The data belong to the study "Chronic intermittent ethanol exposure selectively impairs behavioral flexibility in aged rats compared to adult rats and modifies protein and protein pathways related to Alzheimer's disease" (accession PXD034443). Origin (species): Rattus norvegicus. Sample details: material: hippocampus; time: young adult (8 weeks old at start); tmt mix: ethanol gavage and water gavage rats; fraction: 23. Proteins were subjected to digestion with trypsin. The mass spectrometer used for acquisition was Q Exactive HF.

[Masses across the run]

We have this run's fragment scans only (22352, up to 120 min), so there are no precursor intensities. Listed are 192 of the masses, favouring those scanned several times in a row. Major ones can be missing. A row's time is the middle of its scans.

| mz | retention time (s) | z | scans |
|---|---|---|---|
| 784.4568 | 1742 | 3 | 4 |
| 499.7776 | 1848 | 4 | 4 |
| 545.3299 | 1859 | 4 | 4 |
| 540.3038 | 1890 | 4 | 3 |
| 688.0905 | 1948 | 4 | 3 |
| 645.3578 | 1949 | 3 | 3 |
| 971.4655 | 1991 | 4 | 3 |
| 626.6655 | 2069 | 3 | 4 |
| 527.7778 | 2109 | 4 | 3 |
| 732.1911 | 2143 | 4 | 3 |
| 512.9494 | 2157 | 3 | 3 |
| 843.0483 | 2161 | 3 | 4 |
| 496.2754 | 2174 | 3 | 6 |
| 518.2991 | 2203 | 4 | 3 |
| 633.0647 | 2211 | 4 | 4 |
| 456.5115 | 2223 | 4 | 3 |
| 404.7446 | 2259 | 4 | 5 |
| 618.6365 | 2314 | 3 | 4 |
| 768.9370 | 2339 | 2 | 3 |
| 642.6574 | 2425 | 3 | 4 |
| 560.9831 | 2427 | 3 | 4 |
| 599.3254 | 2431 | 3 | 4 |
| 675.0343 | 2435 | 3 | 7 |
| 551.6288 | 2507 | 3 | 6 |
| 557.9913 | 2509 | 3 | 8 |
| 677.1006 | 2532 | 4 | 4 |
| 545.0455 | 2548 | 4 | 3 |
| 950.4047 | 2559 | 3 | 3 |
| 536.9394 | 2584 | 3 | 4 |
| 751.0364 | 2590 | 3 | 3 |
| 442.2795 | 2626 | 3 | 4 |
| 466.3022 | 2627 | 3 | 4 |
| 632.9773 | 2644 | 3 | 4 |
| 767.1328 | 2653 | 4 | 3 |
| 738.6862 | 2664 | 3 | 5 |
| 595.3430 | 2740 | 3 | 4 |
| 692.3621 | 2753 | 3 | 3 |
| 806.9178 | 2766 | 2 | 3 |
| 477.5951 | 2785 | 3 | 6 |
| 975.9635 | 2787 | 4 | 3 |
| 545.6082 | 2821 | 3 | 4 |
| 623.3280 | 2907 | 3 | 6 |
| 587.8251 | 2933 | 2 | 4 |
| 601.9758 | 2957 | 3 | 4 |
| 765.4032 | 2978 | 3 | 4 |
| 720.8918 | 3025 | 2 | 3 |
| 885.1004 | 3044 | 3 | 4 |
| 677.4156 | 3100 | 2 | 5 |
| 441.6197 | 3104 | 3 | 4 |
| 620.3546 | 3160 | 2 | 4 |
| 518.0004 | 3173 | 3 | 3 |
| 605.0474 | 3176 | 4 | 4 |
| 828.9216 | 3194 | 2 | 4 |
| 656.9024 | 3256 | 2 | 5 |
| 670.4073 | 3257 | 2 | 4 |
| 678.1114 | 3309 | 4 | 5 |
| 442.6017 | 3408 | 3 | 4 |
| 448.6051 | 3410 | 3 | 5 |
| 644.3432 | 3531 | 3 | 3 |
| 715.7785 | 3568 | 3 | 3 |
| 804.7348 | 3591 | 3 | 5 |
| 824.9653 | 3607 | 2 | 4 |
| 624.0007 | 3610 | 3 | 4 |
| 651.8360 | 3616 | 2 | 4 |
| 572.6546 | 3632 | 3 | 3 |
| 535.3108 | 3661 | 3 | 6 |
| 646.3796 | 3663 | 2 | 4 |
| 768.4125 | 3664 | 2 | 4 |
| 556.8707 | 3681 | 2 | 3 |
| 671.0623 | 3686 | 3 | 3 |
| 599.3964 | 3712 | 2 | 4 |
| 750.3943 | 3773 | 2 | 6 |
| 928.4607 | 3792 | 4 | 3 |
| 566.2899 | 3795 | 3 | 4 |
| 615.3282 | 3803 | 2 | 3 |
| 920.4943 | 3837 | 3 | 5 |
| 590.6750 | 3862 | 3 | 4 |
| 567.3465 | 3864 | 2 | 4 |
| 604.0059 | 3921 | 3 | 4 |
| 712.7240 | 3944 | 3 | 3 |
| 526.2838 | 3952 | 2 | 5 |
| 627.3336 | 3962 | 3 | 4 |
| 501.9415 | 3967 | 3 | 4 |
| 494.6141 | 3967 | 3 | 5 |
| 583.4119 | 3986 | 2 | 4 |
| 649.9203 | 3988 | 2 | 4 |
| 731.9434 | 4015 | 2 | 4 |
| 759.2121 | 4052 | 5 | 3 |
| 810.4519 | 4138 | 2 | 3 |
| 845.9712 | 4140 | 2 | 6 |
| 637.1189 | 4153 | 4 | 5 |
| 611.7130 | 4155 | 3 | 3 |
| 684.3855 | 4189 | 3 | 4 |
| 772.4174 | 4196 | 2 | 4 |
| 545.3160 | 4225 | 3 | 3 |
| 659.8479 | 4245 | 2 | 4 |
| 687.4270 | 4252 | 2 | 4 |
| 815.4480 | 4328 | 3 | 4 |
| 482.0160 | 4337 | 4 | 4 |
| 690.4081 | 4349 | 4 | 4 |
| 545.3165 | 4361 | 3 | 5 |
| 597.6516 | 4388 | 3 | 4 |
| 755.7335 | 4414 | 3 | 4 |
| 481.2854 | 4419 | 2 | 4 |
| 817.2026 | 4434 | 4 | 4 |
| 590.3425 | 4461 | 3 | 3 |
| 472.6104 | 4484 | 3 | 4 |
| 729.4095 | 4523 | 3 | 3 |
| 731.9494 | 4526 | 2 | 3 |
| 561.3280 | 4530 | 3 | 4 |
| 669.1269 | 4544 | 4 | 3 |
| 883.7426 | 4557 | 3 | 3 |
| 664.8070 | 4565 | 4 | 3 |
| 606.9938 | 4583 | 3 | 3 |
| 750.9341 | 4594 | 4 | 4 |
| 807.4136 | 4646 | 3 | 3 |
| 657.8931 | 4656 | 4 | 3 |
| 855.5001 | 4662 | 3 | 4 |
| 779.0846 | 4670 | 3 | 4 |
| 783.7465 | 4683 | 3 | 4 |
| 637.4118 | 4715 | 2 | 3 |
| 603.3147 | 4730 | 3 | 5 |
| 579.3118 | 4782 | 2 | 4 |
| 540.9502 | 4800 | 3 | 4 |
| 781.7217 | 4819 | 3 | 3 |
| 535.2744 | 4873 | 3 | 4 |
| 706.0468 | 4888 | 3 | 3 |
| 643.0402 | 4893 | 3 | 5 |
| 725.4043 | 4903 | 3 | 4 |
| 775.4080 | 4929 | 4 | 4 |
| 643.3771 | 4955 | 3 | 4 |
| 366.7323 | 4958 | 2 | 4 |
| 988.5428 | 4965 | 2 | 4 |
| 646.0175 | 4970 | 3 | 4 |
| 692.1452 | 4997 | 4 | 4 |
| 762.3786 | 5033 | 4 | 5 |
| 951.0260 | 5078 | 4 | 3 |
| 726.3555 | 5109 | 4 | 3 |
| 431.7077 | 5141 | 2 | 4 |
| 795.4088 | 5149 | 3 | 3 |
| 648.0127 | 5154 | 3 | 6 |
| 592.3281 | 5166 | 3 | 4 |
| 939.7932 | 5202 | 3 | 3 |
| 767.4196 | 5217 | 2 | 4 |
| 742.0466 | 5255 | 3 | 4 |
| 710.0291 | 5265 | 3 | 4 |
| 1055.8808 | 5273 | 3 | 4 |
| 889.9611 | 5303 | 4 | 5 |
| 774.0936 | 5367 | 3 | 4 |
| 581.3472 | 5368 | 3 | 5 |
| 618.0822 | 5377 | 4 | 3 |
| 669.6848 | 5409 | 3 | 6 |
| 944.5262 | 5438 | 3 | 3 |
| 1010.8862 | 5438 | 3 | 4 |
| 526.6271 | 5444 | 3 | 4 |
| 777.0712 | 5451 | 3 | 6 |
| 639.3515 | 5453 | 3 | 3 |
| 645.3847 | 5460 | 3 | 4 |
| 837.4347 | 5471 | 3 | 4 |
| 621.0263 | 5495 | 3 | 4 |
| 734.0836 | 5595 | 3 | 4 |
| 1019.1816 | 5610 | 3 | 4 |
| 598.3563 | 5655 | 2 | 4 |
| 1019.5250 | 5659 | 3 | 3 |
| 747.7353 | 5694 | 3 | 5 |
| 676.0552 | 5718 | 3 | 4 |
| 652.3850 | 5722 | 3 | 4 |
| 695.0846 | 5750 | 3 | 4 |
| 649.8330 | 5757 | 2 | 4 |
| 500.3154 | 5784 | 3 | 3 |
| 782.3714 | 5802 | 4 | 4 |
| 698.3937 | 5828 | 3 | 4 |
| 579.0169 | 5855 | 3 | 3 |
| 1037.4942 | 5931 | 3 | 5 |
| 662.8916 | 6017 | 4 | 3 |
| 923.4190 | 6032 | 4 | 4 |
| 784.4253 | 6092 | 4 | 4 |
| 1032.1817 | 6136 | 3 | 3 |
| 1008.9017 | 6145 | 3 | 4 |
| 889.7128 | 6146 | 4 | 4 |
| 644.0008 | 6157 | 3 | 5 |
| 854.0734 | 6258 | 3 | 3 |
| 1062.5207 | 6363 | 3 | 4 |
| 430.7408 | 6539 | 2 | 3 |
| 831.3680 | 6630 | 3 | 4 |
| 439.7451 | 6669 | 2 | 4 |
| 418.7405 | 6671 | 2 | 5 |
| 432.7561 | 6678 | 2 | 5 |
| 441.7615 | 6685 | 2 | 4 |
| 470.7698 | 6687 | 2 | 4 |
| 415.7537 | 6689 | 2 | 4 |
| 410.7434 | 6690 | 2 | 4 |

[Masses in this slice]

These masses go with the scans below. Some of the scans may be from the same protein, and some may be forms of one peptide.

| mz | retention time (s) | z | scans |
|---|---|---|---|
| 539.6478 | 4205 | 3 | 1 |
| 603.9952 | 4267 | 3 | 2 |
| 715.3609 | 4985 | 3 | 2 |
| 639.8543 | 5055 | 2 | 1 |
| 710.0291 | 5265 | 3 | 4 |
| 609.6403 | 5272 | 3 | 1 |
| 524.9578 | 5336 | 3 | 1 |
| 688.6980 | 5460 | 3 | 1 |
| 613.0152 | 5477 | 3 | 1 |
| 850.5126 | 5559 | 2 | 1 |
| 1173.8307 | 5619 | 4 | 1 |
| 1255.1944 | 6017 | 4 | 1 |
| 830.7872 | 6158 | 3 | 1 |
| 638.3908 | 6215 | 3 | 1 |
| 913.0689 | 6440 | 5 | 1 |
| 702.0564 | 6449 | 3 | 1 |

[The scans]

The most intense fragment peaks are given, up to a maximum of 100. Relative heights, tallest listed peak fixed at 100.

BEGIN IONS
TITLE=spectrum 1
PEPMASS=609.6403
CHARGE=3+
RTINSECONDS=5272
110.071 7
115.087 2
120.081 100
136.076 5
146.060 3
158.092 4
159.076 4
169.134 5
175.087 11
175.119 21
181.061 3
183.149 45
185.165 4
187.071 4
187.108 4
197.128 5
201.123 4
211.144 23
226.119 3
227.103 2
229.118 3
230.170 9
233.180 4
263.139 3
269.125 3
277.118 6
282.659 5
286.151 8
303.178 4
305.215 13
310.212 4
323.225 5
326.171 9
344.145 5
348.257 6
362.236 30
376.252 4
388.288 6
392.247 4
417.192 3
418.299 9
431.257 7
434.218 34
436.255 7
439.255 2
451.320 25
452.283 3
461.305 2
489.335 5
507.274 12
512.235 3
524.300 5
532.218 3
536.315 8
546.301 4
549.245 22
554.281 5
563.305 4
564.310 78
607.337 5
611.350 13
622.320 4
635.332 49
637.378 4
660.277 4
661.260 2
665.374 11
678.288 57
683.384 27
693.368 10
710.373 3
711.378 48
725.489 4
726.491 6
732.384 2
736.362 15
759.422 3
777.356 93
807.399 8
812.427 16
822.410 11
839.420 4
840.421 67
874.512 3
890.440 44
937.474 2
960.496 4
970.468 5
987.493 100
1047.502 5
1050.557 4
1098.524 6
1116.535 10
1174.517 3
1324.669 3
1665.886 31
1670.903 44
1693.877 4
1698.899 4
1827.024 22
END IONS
Fragment assignments:
175.119 → y1 +R
303.178 → y2 +Q
434.218 → y3 +M
549.245 → y4 +D
678.288 → y5 +E
777.356 → y6 +V
890.440 → y7 +L
987.493 → y8 +P
1116.535 → y9 +E
362.236 → b1 +(tmtpro)-G
564.310 → b2 +W(ox)
711.378 → b3 +F
840.421 → b4 +E
937.474 → b5 +P
1050.557 → b6 +L
158.092 → y1-NH3
286.151 → y2-NH3
417.192 → y3-NH3
532.218 → y4-NH3
660.277 → y5-H2O
661.260 → y5-NH3
970.468 → y8-NH3
1098.524 → y9-H2O
546.301 → b2-H2O
693.368 → b3-H2O
822.410 → b4-H2O
536.315 → a2
683.384 → a3
812.427 → a4
183.149 → int PL-CO
201.123 → int VE-CO
211.144 → int PL
227.103 → int EP
229.118 → int VE
277.118 → int FE
310.212 → int PLV
344.145 → int VED
439.255 → int EPLV
554.281 → int PLVED
120.081 → imm(F)
305.215 → cleaved tag
Call: (tmtpro)-GW(ox)FEPLVEDMQR
ID confidence: highly likely

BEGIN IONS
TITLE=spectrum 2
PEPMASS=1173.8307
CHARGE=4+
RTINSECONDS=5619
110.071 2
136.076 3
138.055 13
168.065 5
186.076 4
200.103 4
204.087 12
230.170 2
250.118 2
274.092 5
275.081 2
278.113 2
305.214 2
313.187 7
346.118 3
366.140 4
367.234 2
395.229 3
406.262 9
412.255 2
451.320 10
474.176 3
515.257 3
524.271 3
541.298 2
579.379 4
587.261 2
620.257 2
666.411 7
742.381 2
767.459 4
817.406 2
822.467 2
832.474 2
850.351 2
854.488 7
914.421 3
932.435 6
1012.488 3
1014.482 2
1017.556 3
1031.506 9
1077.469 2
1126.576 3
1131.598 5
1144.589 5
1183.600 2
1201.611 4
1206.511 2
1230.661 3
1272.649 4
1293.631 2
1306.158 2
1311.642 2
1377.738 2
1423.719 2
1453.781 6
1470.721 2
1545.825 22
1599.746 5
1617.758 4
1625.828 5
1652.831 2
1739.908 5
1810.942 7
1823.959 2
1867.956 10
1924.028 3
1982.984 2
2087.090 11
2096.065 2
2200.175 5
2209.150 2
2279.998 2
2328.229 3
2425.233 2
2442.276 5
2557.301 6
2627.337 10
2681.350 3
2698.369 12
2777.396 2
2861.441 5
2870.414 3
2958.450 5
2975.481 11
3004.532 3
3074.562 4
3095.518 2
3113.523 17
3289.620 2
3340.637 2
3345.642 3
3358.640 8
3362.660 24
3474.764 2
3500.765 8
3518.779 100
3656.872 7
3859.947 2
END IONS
Fragment assignments:
451.320 → y1 +K(tmtpro)
579.379 → y2 +Q
666.411 → y3 +S
767.459 → y4 +T
854.488 → y5 +S
1017.556 → y6 +Y
1131.598 → y7 +N
1230.661 → y8 +V
1377.738 → y9 +F
1545.825 → y11 +PA
1739.908 → y13 +GH
1810.942 → y14 +A
1924.028 → y15 +I
2087.090 → y16 +Y
2200.175 → y17 +I
2328.229 → y18 +Q
2442.276 → y19 +N
2557.301 → y20 +D
200.103 → b2 +QA
313.187 → b3 +L
412.255 → b4 +V
541.298 → b5 +E
817.406 → b7 +FE
932.435 → b8 +D
1031.506 → b9 +V
1144.589 → b10 +L
1201.611 → b11 +G
1272.649 → b12 +A
1617.758 → b15 +C(cam)NA
2425.233 → y19-NH3
1306.158 → y21-NH3 2+
2681.350 → y22-H2O
2958.450 → y24-H2O
395.229 → b4-NH3
524.271 → b5-NH3
914.421 → b8-H2O
1014.482 → b9-NH3
1126.576 → b10-H2O
1599.746 → b15-H2O
346.118 → int AC(cam)N
110.071 → imm(H)
136.076 → imm(Y)
305.214 → cleaved tag
Call: QALVEFEDVLGAC(cam)NAVNYAADNQIYIAGHPAFVNYSTSQK(tmtpro)
ID confidence: almost certain

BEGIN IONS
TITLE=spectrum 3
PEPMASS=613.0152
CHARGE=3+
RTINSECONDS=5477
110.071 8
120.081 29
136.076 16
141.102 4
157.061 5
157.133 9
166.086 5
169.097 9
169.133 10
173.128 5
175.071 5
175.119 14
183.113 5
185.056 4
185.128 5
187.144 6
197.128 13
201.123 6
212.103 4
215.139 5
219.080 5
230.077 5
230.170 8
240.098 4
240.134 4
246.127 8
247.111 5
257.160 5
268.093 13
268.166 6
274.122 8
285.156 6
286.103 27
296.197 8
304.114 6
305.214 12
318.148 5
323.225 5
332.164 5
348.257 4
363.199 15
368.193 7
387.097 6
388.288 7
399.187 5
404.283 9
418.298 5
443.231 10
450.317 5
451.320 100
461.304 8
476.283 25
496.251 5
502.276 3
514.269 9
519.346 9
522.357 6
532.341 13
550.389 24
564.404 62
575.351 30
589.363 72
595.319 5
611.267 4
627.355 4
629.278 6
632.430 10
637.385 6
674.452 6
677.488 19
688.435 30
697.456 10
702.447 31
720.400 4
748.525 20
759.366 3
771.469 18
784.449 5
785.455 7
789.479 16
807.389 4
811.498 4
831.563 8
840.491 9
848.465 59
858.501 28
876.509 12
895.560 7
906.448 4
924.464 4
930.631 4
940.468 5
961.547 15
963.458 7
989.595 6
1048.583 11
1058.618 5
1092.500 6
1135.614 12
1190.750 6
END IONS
Fragment assignments:
451.320 → y1 +K(tmtpro)
564.404 → y2 +L
677.488 → y3 +L
748.525 → y4 +A
895.560 → y5 +M(ox)
1190.750 → y8 +PVV
304.114 → b3 +DST
831.563 → y5-CH4SO
930.631 → y6-CH4SO
185.056 → b2-H2O
286.103 → b3-H2O
399.187 → b4-H2O
629.278 → b6-H2O
924.464 → b9-H2O
175.071 → a2
296.197 → int PVV
318.148 → int VM(ox)A
332.164 → int M(ox)AL
443.231 → int PVVM(ox)
514.269 → int PVVM(ox)A
627.355 → int PVVM(ox)AL
305.214 → cleaved tag
Call: DSTLTEPVVM(ox)ALLK(tmtpro)
ID confidence: almost certain

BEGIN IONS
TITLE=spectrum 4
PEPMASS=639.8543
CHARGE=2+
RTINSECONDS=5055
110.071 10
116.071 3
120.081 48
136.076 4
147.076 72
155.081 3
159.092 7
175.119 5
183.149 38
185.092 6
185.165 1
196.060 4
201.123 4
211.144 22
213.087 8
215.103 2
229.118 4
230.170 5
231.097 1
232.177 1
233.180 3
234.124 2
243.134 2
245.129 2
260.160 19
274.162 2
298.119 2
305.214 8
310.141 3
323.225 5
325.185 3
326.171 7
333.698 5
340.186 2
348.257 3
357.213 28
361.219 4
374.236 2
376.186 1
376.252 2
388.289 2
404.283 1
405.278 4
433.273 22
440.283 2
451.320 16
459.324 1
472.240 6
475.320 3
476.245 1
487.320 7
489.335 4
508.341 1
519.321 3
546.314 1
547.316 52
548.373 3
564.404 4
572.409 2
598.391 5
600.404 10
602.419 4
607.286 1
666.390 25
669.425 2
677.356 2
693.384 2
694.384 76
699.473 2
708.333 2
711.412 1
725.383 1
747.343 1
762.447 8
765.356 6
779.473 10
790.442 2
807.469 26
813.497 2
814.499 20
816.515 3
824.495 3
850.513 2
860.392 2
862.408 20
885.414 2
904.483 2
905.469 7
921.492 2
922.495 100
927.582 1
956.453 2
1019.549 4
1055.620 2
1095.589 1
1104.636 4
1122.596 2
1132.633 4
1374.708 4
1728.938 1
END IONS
Fragment assignments:
147.076 → y1 +Q
260.160 → y2 +L
357.213 → y3 +P
472.240 → y4 +D
433.273 → b1 +(tmtpro)-Q
547.316 → b2 +N
694.384 → b3 +F
807.469 → b4 +I
922.495 → b5 +D
1019.549 → b6 +P
1132.633 → b7 +L
243.134 → y2-NH3
340.186 → y3-NH3
677.356 → b3-NH3
790.442 → b4-NH3
904.483 → b5-H2O
905.469 → b5-NH3
405.278 → a1
519.321 → a2
666.390 → a3
779.473 → a4
1104.636 → a7
183.149 → int PL-CO
185.092 → int DP-CO
201.123 → int ID-CO
211.144 → int PL
213.087 → int DP
229.118 → int ID
326.171 → int IDP
376.186 → int FID
120.081 → imm(F)
305.214 → cleaved tag
Call: (tmtpro)-QNFIDPLQ
ID confidence: almost certain

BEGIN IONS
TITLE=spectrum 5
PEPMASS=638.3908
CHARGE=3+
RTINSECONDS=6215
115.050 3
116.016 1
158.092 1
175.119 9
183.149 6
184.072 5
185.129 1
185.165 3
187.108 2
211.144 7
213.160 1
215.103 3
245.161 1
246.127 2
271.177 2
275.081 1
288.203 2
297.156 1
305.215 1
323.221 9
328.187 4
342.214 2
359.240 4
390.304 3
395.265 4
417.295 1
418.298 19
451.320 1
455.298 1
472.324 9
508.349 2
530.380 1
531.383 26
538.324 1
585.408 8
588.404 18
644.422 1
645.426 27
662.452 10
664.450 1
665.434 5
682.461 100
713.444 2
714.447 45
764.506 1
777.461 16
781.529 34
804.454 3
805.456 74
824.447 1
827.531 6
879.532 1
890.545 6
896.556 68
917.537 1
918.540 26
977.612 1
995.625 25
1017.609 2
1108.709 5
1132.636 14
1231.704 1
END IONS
Fragment assignments:
175.119 → y1 +R
288.203 → y2 +L
359.240 → y3 +A
472.324 → y4 +L
585.408 → y5 +L
682.461 → y6 +P
781.529 → y7 +V
896.556 → y8 +D
995.625 → y9 +V
1108.709 → y10 +L
418.298 → b1 +(tmtpro)-L
531.383 → b2 +L
588.404 → b3 +G
645.426 → b4 +G
805.456 → b5 +C(cam)
918.540 → b6 +L
1017.609 → b7 +V
1132.636 → b8 +D
1231.704 → b9 +V
158.092 → y1-NH3
271.177 → y2-NH3
342.214 → y3-NH3
455.298 → y4-NH3
665.434 → y6-NH3
764.506 → y7-NH3
879.532 → y8-NH3
977.612 → y9-H2O
390.304 → a1
777.461 → a5
890.545 → a6
115.050 → int GG
183.149 → int PL-CO
185.129 → int LA
185.165 → int LV-CO
187.108 → int VD-CO
211.144 → int PL
213.160 → int LV
215.103 → int VD
275.081 → int GGC(cam)
328.187 → int LVD
395.265 → int PLLA
508.349 → int PLLAL
305.215 → cleaved tag
Call: (tmtpro)-LLGGC(cam)LVDVPLLALR
ID confidence: almost certain

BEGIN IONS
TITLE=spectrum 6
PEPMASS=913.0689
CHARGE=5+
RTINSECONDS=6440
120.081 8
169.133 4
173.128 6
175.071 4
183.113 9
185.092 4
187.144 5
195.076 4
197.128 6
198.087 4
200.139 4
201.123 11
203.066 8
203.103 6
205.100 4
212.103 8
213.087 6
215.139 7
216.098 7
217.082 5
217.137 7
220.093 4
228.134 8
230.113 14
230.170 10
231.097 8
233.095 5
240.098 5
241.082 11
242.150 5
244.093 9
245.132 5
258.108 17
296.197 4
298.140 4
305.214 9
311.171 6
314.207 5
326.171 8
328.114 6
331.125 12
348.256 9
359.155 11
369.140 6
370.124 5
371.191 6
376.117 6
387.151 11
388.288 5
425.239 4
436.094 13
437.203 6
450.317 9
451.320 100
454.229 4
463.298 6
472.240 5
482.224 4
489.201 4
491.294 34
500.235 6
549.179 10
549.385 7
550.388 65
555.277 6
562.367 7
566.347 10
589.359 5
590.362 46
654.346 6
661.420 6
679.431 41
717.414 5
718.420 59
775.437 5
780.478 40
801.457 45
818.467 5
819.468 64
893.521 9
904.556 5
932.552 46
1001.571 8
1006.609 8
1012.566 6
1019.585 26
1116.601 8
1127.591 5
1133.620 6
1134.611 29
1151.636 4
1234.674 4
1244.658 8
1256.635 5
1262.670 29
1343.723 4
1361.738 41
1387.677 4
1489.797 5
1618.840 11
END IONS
Fragment assignments:
451.320 → y1 +K(tmtpro)
550.388 → y2 +V
679.431 → y3 +E
780.478 → y4 +T
1012.566 → y6 +TM
1127.591 → y7 +D
1256.635 → y8 +E
1387.677 → y9 +M
491.294 → b1 +(tmtpro)-W
590.362 → b2 +V
718.420 → b3 +Q
819.468 → b4 +T
932.552 → b5 +L
1019.585 → b6 +S
1134.611 → b7 +D
1262.670 → b8 +Q
1361.738 → b9 +V
1489.797 → b10 +Q
1618.840 → b11 +E
661.420 → y3-H2O
801.457 → b4-H2O
1001.571 → b6-H2O
1116.601 → b7-H2O
1244.658 → b8-H2O
1343.723 → b9-H2O
463.298 → a1
562.367 → a2
904.556 → a5
1234.674 → a8
173.128 → int LS-CO
175.071 → int SS
183.113 → int LS-H2O
187.144 → int TL-CO
197.128 → int TL-H2O
198.087 → int QS-H2O
200.139 → int VQ-CO
201.123 → int LS
203.066 → int SD
203.103 → int TE-CO
205.100 → int TM-CO
212.103 → int QT-H2O
213.087 → int TE-H2O
215.139 → int TL
216.098 → int QS
217.082 → int DT
217.137 → int LM-CO
228.134 → int VQ
230.113 → int QT
231.097 → int TE
233.095 → int TM
240.098 → int QE-H2O
242.150 → int LQ
244.093 → int DQ
245.132 → int LM
258.108 → int QE
296.197 → int LTV-H2O
314.207 → int LTV
331.125 → int SDQ
359.155 → int TQE
369.140 → int QEE-H2O
371.191 → int ELQ
376.117 → int MED
387.151 → int QEE
472.240 → int TQEL
489.201 → int LMED
500.235 → int QEEL
305.214 → cleaved tag
Call: (tmtpro)-WVQTLSDQVQEELQSSQVTQELTVLMEDTMTEVK(tmtpro)
ID confidence: almost certain

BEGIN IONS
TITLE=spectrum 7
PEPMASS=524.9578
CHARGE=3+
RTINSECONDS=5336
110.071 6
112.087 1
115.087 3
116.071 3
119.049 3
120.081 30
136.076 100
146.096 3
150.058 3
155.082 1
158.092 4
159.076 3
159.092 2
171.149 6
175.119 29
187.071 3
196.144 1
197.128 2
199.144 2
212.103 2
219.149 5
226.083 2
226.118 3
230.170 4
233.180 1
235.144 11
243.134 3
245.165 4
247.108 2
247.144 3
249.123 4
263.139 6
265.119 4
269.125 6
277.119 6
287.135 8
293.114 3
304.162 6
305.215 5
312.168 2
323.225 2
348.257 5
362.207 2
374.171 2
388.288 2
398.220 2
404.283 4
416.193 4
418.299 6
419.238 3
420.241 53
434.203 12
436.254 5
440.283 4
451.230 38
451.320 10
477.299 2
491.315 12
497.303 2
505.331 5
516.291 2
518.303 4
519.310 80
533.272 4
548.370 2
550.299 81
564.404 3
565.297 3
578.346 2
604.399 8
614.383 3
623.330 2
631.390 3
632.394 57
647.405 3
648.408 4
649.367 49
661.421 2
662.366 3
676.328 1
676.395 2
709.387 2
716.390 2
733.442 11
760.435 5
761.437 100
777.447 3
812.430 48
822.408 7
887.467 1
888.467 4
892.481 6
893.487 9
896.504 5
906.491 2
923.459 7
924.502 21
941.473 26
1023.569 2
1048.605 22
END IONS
Fragment assignments:
175.119 → y1 +R
304.162 → y2 +E
451.230 → y3 +F
226.118 → y3 2+
550.299 → y4 +V
649.367 → y5 +V
812.430 → y6 +Y
941.473 → y7 +E
420.241 → b1 +(tmtpro)-D
519.310 → b2 +V
632.394 → b3 +L
761.437 → b4 +E
924.502 → b5 +Y
1023.569 → b6 +V
158.092 → y1-NH3
287.135 → y2-NH3
434.203 → y3-NH3
533.272 → y4-NH3
923.459 → y7-H2O
614.383 → b3-H2O
906.491 → b5-H2O
491.315 → a2
604.399 → a3
733.442 → a4
896.504 → a5
171.149 → int VV-CO
199.144 → int VV
219.149 → int VF-CO
235.144 → int YV-CO
243.134 → int LE
247.144 → int VF
249.123 → int FE-CO
263.139 → int YV
265.119 → int EY-CO
277.119 → int FE
293.114 → int EY
362.207 → int YVV
112.087 → imm(R-NH3)
120.081 → imm(F)
136.076 → imm(Y)
305.215 → cleaved tag
Call: (tmtpro)-DVLEYVVFER
ID confidence: almost certain

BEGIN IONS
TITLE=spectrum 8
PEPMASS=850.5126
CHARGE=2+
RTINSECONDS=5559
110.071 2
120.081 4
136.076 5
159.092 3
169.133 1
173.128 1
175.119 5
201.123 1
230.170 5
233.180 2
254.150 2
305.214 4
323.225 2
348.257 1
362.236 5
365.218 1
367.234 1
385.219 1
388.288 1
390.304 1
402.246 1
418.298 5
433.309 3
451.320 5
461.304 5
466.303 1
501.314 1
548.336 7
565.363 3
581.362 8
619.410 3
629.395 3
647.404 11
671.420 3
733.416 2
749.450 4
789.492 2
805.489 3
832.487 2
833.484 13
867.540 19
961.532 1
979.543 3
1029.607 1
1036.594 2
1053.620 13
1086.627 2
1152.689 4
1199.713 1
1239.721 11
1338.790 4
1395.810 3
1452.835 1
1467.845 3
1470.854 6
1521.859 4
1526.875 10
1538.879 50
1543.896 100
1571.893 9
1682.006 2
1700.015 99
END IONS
Fragment assignments:
175.119 → y1 +R
402.246 → y4 +GGL
501.314 → y5 +V
671.420 → y7 +GL
867.540 → y9 +PV
1053.620 → y10 +W
1152.689 → y11 +V
1239.721 → y12 +S
1338.790 → y13 +V
362.236 → b1 +(tmtpro)-G
461.304 → b2 +V
548.336 → b3 +S
647.404 → b4 +V
833.484 → b5 +W
1029.607 → b7 +PV
1086.627 → b8 +G
1199.713 → b9 +L
385.219 → y4-NH3
1036.594 → y10-NH3
629.395 → b4-H2O
433.309 → a2
619.410 → a4
805.489 → a5
1700.015 → prec
254.150 → int PVG
367.234 → int PVGL
466.303 → int PVGLV
159.092 → imm(W)
305.214 → cleaved tag
Call: (tmtpro)-GVSVWPVGLVGGLR
ID confidence: almost certain

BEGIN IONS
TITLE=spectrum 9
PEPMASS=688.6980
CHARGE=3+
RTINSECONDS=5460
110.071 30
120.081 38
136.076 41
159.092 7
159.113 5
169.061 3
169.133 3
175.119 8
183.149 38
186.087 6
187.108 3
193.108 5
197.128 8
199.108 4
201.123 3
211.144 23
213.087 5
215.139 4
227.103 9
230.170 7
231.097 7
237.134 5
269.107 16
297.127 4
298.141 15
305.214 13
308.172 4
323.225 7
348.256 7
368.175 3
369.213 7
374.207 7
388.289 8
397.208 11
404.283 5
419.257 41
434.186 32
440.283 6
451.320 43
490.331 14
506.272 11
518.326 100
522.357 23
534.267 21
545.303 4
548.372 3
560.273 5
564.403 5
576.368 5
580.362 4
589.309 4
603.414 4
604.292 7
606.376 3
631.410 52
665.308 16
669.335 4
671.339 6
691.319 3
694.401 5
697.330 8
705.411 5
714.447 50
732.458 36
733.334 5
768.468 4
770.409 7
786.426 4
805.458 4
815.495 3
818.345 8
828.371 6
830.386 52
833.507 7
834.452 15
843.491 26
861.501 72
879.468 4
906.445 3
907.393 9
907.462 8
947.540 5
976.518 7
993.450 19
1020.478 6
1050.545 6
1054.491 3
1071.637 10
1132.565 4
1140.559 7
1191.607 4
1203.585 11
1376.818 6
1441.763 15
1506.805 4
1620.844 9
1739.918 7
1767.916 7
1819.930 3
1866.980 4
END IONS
Fragment assignments:
297.127 → y2 +MF
434.186 → y3 +H
604.292 → y5 +AV
733.334 → y6 +E
830.386 → y7 +P
993.450 → y8 +Y
1203.585 → y10 +PI
419.257 → b1 +(tmtpro)-N
518.326 → b2 +V
631.410 → b3 +I
732.458 → b4 +T
861.501 → b5 +E
1071.637 → b7 +PI
714.447 → b4-H2O
843.491 → b5-H2O
490.331 → a2
603.414 → a3
833.507 → a5
183.149 → int PI-CO
197.128 → int IT-H2O
199.108 → int EP-CO
211.144 → int PI
213.087 → int TE-H2O
215.139 → int IT
227.103 → int EP
231.097 → int TE
237.134 → int VH
269.107 → int HM
298.141 → int PEA
308.172 → int AVH
368.175 → int VHM
374.207 → int PIY
397.208 → int PEAV
534.267 → int PEAVH
665.308 → int PEAVHM
671.339 → int PIYPEA
110.071 → imm(H)
120.081 → imm(F)
136.076 → imm(Y)
305.214 → cleaved tag
Call: (tmtpro)-NVITEPIYPEAVHMF
ID confidence: almost certain

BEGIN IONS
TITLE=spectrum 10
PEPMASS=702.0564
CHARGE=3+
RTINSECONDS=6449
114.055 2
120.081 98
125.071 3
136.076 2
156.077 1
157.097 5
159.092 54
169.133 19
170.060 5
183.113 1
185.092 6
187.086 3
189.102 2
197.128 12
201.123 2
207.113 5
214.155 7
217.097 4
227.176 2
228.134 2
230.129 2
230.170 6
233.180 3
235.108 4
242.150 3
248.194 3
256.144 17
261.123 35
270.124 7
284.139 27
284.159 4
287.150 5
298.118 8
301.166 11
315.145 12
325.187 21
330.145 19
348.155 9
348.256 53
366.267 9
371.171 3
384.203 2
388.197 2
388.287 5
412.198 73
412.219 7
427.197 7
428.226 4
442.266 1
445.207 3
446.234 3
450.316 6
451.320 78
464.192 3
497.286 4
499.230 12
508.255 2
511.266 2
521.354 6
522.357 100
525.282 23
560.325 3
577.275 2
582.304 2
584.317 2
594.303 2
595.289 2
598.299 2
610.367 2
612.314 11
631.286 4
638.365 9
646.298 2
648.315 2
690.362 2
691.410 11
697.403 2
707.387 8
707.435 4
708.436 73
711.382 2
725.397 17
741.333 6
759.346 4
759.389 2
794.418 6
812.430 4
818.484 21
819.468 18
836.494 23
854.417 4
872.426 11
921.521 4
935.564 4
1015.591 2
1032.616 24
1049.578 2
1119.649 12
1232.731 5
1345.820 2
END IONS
Fragment assignments:
451.320 → y1 +K(tmtpro)
522.357 → y2 +A
708.436 → y3 +W
836.494 → y4 +Q
935.564 → y5 +V
1032.616 → y6 +P
1119.649 → y7 +S
560.325 → y7 2+
1232.731 → y8 +L
1345.820 → y9 +I
114.055 → b1 +(ac)-A
261.123 → b2 +F
348.155 → b3 +S
445.207 → b4 +P
631.286 → b5 +W
759.346 → b6 +Q
872.426 → b7 +I
691.410 → y3-NH3
818.484 → y4-H2O
819.468 → y4-NH3
1015.591 → y6-NH3
330.145 → b3-H2O
427.197 → b4-H2O
741.333 → b6-H2O
854.417 → b7-H2O
157.097 → int SP-CO
169.133 → int PV-CO
183.113 → int LS-H2O
185.092 → int SP
197.128 → int PV
201.123 → int LS
207.113 → int FS-CO
214.155 → int QI-CO
217.097 → int FS-H2O
227.176 → int IL
228.134 → int VQ
235.108 → int FS
242.150 → int QI
256.144 → int PW-CO
284.139 → int PW
284.159 → int SPV
287.150 → int WQ-CO
315.145 → int WQ
325.187 → int PVQ
371.171 → int SPW
412.198 → int PWQ
412.219 → int SPVQ
428.226 → int WQI
442.266 → int QILS
499.230 → int SPWQ
511.266 → int PVQW
525.282 → int PWQI
582.304 → int PVQWA
638.365 → int PWQIL
725.397 → int PWQILS
120.081 → imm(F)
159.092 → imm(W)
Call: (ac)-AFSPWQILSPVQWAK(tmtpro)
ID confidence: almost certain

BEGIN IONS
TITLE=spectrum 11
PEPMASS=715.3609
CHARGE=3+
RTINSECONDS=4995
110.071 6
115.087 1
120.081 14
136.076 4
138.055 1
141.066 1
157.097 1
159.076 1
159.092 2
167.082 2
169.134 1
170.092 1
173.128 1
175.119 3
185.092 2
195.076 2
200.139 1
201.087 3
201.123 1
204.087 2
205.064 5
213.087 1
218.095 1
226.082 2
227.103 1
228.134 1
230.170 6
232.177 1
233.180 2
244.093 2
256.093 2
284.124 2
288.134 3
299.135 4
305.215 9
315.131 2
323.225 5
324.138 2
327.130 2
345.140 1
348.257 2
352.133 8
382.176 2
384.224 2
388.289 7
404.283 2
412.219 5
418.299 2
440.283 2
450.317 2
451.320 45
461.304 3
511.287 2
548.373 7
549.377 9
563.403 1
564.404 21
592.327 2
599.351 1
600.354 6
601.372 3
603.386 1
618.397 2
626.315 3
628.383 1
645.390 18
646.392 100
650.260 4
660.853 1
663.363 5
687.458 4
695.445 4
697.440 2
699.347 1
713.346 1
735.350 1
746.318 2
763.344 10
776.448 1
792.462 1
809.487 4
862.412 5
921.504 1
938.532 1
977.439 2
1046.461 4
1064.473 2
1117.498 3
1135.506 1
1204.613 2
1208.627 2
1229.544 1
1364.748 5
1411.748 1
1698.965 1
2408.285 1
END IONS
Fragment assignments:
451.320 → y1 +K(tmtpro)
564.404 → y2 +I
695.445 → y3 +M
809.487 → y4 +N
938.532 → y5 +E
205.064 → b2 +M(ox)G
352.133 → b3 +F
650.260 → b6 +PSN
763.344 → b7 +I
862.412 → b8 +V
977.439 → b9 +D
1064.473 → b10 +S
1135.506 → b11 +A
792.462 → y4-NH3
921.504 → y5-NH3
141.066 → b2-CH4SO
288.134 → b3-CH4SO
699.347 → b7-CH4SO
746.318 → b7-NH3
1046.461 → b10-H2O
1117.498 → b11-H2O
324.138 → a3
735.350 → a7
299.135 → int PSN
315.131 → int AEN
345.140 → int DSAA
412.219 → int PSNI
511.287 → int PSNIV
626.315 → int PSNIVD
120.081 → imm(F)
305.215 → cleaved tag
Call: M(ox)GFPSNIVDSAAENMIK(tmtpro)
ID confidence: almost certain

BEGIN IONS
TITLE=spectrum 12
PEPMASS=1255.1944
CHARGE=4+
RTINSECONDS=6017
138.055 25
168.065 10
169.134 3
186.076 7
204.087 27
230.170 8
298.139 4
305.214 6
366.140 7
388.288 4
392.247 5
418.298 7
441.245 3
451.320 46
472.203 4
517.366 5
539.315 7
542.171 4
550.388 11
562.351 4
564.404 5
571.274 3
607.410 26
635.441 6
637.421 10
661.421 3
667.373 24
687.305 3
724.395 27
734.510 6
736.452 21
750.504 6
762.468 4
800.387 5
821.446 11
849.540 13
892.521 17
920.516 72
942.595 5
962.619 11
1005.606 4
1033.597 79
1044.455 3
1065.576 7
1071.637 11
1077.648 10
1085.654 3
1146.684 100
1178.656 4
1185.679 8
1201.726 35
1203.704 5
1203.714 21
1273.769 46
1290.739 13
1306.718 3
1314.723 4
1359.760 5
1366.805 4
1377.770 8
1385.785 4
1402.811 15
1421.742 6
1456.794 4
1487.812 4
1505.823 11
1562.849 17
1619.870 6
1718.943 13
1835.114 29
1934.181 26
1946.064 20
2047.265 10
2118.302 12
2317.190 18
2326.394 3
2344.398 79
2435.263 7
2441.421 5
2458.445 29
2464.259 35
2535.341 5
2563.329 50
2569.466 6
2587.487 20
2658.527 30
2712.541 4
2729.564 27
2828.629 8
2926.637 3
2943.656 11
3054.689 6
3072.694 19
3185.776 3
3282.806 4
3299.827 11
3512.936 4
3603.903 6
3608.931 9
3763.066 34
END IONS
Fragment assignments:
451.320 → y1 +K(tmtpro)
550.388 → y2 +V
607.410 → y3 +G
736.452 → y4 +E
849.540 → y5 +I
962.619 → y6 +I
1077.648 → y7 +D
1273.769 → y9 +PV
1402.811 → y10 +E
1835.114 → y11 +K(tmtpro)
1934.181 → y12 +V
2047.265 → y13 +I
2118.302 → y14 +A
2344.398 → y16 +PE
2458.445 → y17 +N
2587.487 → y18 +E
2658.527 → y19 +A
2729.564 → y20 +A
2828.629 → y21 +V
2943.656 → y22 +D
3072.694 → y23 +E
3185.776 → y24 +I
3299.827 → y25 +N
3512.936 → y28 +GGV
392.247 → b1 +(tmtpro)-S
539.315 → b2 +F
667.373 → b3 +Q
724.395 → b4 +G
821.446 → b5 +P
920.516 → b6 +V
1033.597 → b7 +L
1146.684 → b8 +I
1203.704 → b9 +G
1290.739 → b10 +S
1377.770 → b11 +S
1505.823 → b12 +Q
1562.849 → b13 +G
1619.870 → b14 +G
1718.943 → b15 +V
1946.064 → b17 +NI
1385.785 → y10-NH3
2326.394 → y16-H2O
2441.421 → y17-NH3
2569.466 → y18-H2O
2712.541 → y20-NH3
2926.637 → y22-NH3
3054.689 → y23-H2O
3282.806 → y25-NH3
1359.760 → b11-H2O
1487.812 → b12-H2O
892.521 → a6
1005.606 → a7
298.139 → int PEA
472.203 → int NIED
562.351 → int K(tmtpro)E
661.421 → int VK(tmtpro)E
942.595 → int PEAIVK(tmtpro)
305.214 → cleaved tag
Call: (tmtpro)-SFQGPVLIGSSQGGVNIEDVAAENPEAIVK(tmtpro)EPVDIIEGVK(tmtpro)
ID confidence: almost certain

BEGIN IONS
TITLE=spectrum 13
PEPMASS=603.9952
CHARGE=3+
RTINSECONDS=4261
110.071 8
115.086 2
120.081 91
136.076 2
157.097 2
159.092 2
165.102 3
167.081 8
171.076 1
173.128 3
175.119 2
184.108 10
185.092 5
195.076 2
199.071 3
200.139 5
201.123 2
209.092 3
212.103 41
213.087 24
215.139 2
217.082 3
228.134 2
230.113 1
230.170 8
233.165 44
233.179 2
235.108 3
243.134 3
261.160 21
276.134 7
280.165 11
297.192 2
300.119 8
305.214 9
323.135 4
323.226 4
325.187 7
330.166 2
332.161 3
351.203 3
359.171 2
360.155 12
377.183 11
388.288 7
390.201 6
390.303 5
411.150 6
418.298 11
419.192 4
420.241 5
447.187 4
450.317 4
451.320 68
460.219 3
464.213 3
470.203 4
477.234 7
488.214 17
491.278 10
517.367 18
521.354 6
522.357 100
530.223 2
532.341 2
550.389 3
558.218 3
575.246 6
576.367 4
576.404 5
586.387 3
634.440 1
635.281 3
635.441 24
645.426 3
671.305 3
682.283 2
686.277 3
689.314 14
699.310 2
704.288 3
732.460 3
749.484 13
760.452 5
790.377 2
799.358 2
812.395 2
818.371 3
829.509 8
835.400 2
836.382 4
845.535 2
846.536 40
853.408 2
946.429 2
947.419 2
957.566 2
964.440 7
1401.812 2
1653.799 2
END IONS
Fragment assignments:
451.320 → y1 +K(tmtpro)
522.357 → y2 +A
635.441 → y3 +I
749.484 → y4 +N
846.536 → y5 +P
261.160 → b2 +FL
390.201 → b3 +E
477.234 → b4 +S
689.314 → b6 +PD
836.382 → b7 +F
964.440 → b8 +Q
732.460 → y4-NH3
829.509 → y5-NH3
957.566 → y6-NH3
671.305 → b6-H2O
818.371 → b7-H2O
946.429 → b8-H2O
947.419 → b8-NH3
233.165 → a2
157.097 → int SP-CO
167.081 → int SP-H2O
184.108 → int PN-CO
185.092 → int SP
199.071 → int ES-H2O
200.139 → int NI-CO
212.103 → int PN
213.087 → int PD
215.139 → int LE-CO
217.082 → int ES
228.134 → int NI
243.134 → int LE
276.134 → int FQ
300.119 → int SPD
325.187 → int PNI
330.166 → int LES
360.155 → int PDF
447.187 → int SPDF
488.214 → int PDFQ
699.310 → int PDFQPN
120.081 → imm(F)
305.214 → cleaved tag
Call: FLESPDFQPNIAK(tmtpro)
ID confidence: almost certain

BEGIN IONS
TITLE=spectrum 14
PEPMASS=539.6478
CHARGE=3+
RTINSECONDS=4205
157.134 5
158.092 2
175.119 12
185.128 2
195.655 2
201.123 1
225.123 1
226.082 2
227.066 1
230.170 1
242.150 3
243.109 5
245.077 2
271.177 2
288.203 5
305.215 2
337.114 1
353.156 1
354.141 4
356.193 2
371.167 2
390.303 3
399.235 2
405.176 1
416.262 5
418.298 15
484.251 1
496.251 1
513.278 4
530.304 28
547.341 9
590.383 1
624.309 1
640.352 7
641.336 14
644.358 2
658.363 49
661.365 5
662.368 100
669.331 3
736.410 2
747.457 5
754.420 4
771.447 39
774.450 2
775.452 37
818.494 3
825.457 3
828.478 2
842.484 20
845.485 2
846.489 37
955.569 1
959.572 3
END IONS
Fragment assignments:
175.119 → y1 +R
288.203 → y2 +I
416.262 → y3 +Q
530.304 → y4 +N
658.363 → y5 +Q
771.447 → y6 +L
842.484 → y7 +A
955.569 → y8 +L
418.298 → b1 +(tmtpro)-I
547.341 → b2 +E
662.368 → b3 +D
775.452 → b4 +L
846.489 → b5 +A
959.572 → b6 +L
158.092 → y1-NH3
271.177 → y2-NH3
399.235 → y3-NH3
513.278 → y4-NH3
641.336 → y5-NH3
754.420 → y6-NH3
825.457 → y7-NH3
644.358 → b3-H2O
828.478 → b5-H2O
390.303 → a1
747.457 → a4
818.494 → a5
157.134 → int LA-CO
185.128 → int LA
227.066 → int ED-H2O
242.150 → int LQ
243.109 → int QN
245.077 → int ED
356.193 → int LQN
371.167 → int QNQ
484.251 → int LQNQ
305.215 → cleaved tag
Call: (tmtpro)-IEDLALQNQIR
ID confidence: almost certain

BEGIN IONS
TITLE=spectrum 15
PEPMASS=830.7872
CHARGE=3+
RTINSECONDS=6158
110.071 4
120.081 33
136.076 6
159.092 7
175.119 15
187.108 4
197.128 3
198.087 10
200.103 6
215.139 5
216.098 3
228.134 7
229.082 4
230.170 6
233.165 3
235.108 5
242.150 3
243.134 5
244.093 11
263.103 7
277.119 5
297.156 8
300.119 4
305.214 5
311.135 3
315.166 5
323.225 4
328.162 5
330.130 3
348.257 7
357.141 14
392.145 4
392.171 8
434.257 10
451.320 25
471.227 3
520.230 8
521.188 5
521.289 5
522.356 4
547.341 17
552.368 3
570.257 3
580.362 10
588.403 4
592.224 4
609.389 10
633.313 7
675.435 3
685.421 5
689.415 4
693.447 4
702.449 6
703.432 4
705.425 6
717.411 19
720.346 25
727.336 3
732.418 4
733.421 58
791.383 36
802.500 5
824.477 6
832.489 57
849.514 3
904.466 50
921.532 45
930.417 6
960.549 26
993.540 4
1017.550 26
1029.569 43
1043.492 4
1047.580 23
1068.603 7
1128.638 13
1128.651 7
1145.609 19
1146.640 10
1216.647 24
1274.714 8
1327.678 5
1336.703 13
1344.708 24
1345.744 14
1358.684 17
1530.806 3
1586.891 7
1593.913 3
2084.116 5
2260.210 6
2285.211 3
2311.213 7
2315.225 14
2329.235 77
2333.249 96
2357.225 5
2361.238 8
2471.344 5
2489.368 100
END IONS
Fragment assignments:
175.119 → y1 +R
392.171 → y3 +GC(cam)
520.230 → y4 +Q
633.313 → y5 +L
720.346 → y6 +S
791.383 → y7 +A
904.466 → y8 +L
1017.550 → y9 +I
1145.609 → y10 +Q
1216.647 → y11 +A
1344.708 → y12 +Q
1530.806 → y14 +SV
434.257 → b1 +(tmtpro)-E
547.341 → b2 +L
733.421 → b3 +W
832.489 → b4 +V
960.549 → b5 +Q
1047.580 → b6 +S
1146.640 → b7 +V
1274.714 → b8 +Q
1345.744 → b9 +A
1586.891 → b11 +QI
1327.678 → y12-NH3
1029.569 → b6-H2O
1128.638 → b7-H2O
705.425 → a3
187.108 → int SV
198.087 → int QS-H2O
200.103 → int QA
216.098 → int QS
228.134 → int VQ
242.150 → int QI
297.156 → int VQS-H2O
315.166 → int VQS
328.162 → int QAQ
159.092 → imm(W)
305.214 → cleaved tag
Call: (tmtpro)-ELWVQSVQAQILASLQGC(cam)R
ID confidence: almost certain

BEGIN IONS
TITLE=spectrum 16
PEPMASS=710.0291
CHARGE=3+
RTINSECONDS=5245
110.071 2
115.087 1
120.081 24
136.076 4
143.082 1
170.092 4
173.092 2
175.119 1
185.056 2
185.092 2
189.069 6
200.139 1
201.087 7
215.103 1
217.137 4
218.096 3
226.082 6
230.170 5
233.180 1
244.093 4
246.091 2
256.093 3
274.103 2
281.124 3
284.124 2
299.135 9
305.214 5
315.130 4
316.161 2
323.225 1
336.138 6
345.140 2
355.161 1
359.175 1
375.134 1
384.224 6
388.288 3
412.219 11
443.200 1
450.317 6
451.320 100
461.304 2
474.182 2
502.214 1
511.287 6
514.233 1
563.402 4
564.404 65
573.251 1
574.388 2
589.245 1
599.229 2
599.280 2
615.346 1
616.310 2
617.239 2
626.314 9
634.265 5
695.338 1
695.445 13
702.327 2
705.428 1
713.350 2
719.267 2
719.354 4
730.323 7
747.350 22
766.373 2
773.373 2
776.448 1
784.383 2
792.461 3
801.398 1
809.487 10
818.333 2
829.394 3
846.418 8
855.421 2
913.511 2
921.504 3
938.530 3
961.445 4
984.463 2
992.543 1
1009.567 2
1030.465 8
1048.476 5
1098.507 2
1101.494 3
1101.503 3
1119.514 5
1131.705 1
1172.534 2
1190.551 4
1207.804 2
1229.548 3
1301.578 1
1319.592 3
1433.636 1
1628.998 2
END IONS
Relative to scan 11, this peptide measures about 16.00 Da lighter. Shared peaks include scan 11's y1, y2, y3, y4 and y5. Moved by the same mass: that scan's b2 to 189.069, b3 to 336.138, b6 to 634.265, b7 to 747.350, b8 to 846.418.
Fragment assignments:
451.320 → y1 +K(tmtpro)
564.404 → y2 +I
695.445 → y3 +M
809.487 → y4 +N
938.530 → y5 +E
1009.567 → y6 +A
189.069 → b2 +MG
336.138 → b3 +F
634.265 → b6 +PSN
747.350 → b7 +I
846.418 → b8 +V
961.445 → b9 +D
1048.476 → b10 +S
1119.514 → b11 +A
1190.551 → b12 +A
1319.592 → b13 +E
1433.636 → b14 +N
792.461 → y4-NH3
921.504 → y5-NH3
992.543 → y6-NH3
502.214 → b5-H2O
617.239 → b6-NH3
730.323 → b7-NH3
829.394 → b8-NH3
1030.465 → b10-H2O
1101.503 → b11-H2O
1172.534 → b12-H2O
1301.578 → b13-H2O
719.354 → a7
115.087 → int AA-CO
143.082 → int AA
173.092 → int AE-CO
185.092 → int PS
201.087 → int AE
215.103 → int VD
218.096 → int NM-CO
226.082 → int EN-H2O
244.093 → int EN
246.091 → int NM
256.093 → int DSA-H2O
274.103 → int DSA
281.124 → int PSN-H2O
299.135 → int PSN
315.130 → int AEN
345.140 → int DSAA
359.175 → int NMI
375.134 → int ENM
412.219 → int PSNI
511.287 → int PSNIV
626.314 → int PSNIVD
120.081 → imm(F)
305.214 → cleaved tag
Call: MGFPSNIVDSAAENMIK(tmtpro)
ID confidence: almost certain

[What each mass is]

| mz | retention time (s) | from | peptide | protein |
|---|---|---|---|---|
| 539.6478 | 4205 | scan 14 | (tmtpro)-IEDLALQNQIR | Agap3 |
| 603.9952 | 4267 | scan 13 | FLESPDFQPNIAK(tmtpro) | Ppp2r5c |
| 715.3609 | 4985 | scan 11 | M(ox)GFPSNIVDSAAENMIK(tmtpro) | Sucla2 |
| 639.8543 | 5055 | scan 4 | (tmtpro)-QNFIDPLQ | Sh3gl2 (or a close relative) |
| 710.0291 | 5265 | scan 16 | MGFPSNIVDSAAENMIK(tmtpro) | Sucla2 |
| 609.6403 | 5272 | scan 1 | (tmtpro)-GW(ox)FEPLVEDMQR | Apoe |
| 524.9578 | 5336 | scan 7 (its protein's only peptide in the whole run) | (tmtpro)-DVLEYVVFER | Mrpl45 (rests on one peptide) |
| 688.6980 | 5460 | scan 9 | (tmtpro)-NVITEPIYPEAVHMF | Ppp2r5c |
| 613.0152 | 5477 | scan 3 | DSTLTEPVVM(ox)ALLK(tmtpro) | Ppp2r5c |
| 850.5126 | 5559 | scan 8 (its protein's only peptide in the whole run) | (tmtpro)-GVSVWPVGLVGGLR | Galactosylgalactosylxylosylprotein 3-beta-glucuronosyltransferase (A6HZX6) (rests on one peptide) |
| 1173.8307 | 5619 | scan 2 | QALVEFEDVLGAC(cam)NAVNYAADNQIYIAGHPAFVNYSTSQK(tmtpro) | Hnrnpl |
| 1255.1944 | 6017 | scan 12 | (tmtpro)-SFQGPVLIGSSQGGVNIEDVAAENPEAIVK(tmtpro)EPVDIIEGVK(tmtpro) | Sucla2 |
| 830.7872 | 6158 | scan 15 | (tmtpro)-ELWVQSVQAQILASLQGC(cam)R | Agap3 |
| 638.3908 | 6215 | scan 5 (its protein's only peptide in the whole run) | (tmtpro)-LLGGC(cam)LVDVPLLALR | Tmem121b (rests on one peptide) |
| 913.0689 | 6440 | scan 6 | (tmtpro)-WVQTLSDQVQEELQSSQVTQELTVLMEDTMTEVK(tmtpro) | Apoe |
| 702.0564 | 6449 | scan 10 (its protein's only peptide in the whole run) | (ac)-AFSPWQILSPVQWAK(tmtpro) | Tacc1 (rests on one peptide) |

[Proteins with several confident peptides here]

- Scans 1 and 6: 2 peptides of Apolipoprotein E (Apoe, P02650). These scans cover residues 49-82 and 273-284 of its 312 residues.
- Scans 3, 9 and 13: 3 peptides of Serine/threonine-protein phosphatase 2A 56 kDa regulatory subunit (Ppp2r5c, A0A8I6A0C3). These scans cover residues 85-99, 144-156 and 278-291 of its 524 residues.
- Scans 11, 12 and 16: 2 peptides of Succinate--CoA ligase [ADP-forming] subunit beta, mitochondrial (Sucla2, A0A8I6A1U8). These scans cover residues 178-217 and 228-244 of its 451 residues.
- Scans 14 and 15: 2 peptides of Arf-GAP with GTPase, ANK repeat and PH domain-containing protein 3 (Agap3, A0A0G2K2D4). These scans cover residues 92-102 and 628-646 of its 909 residues.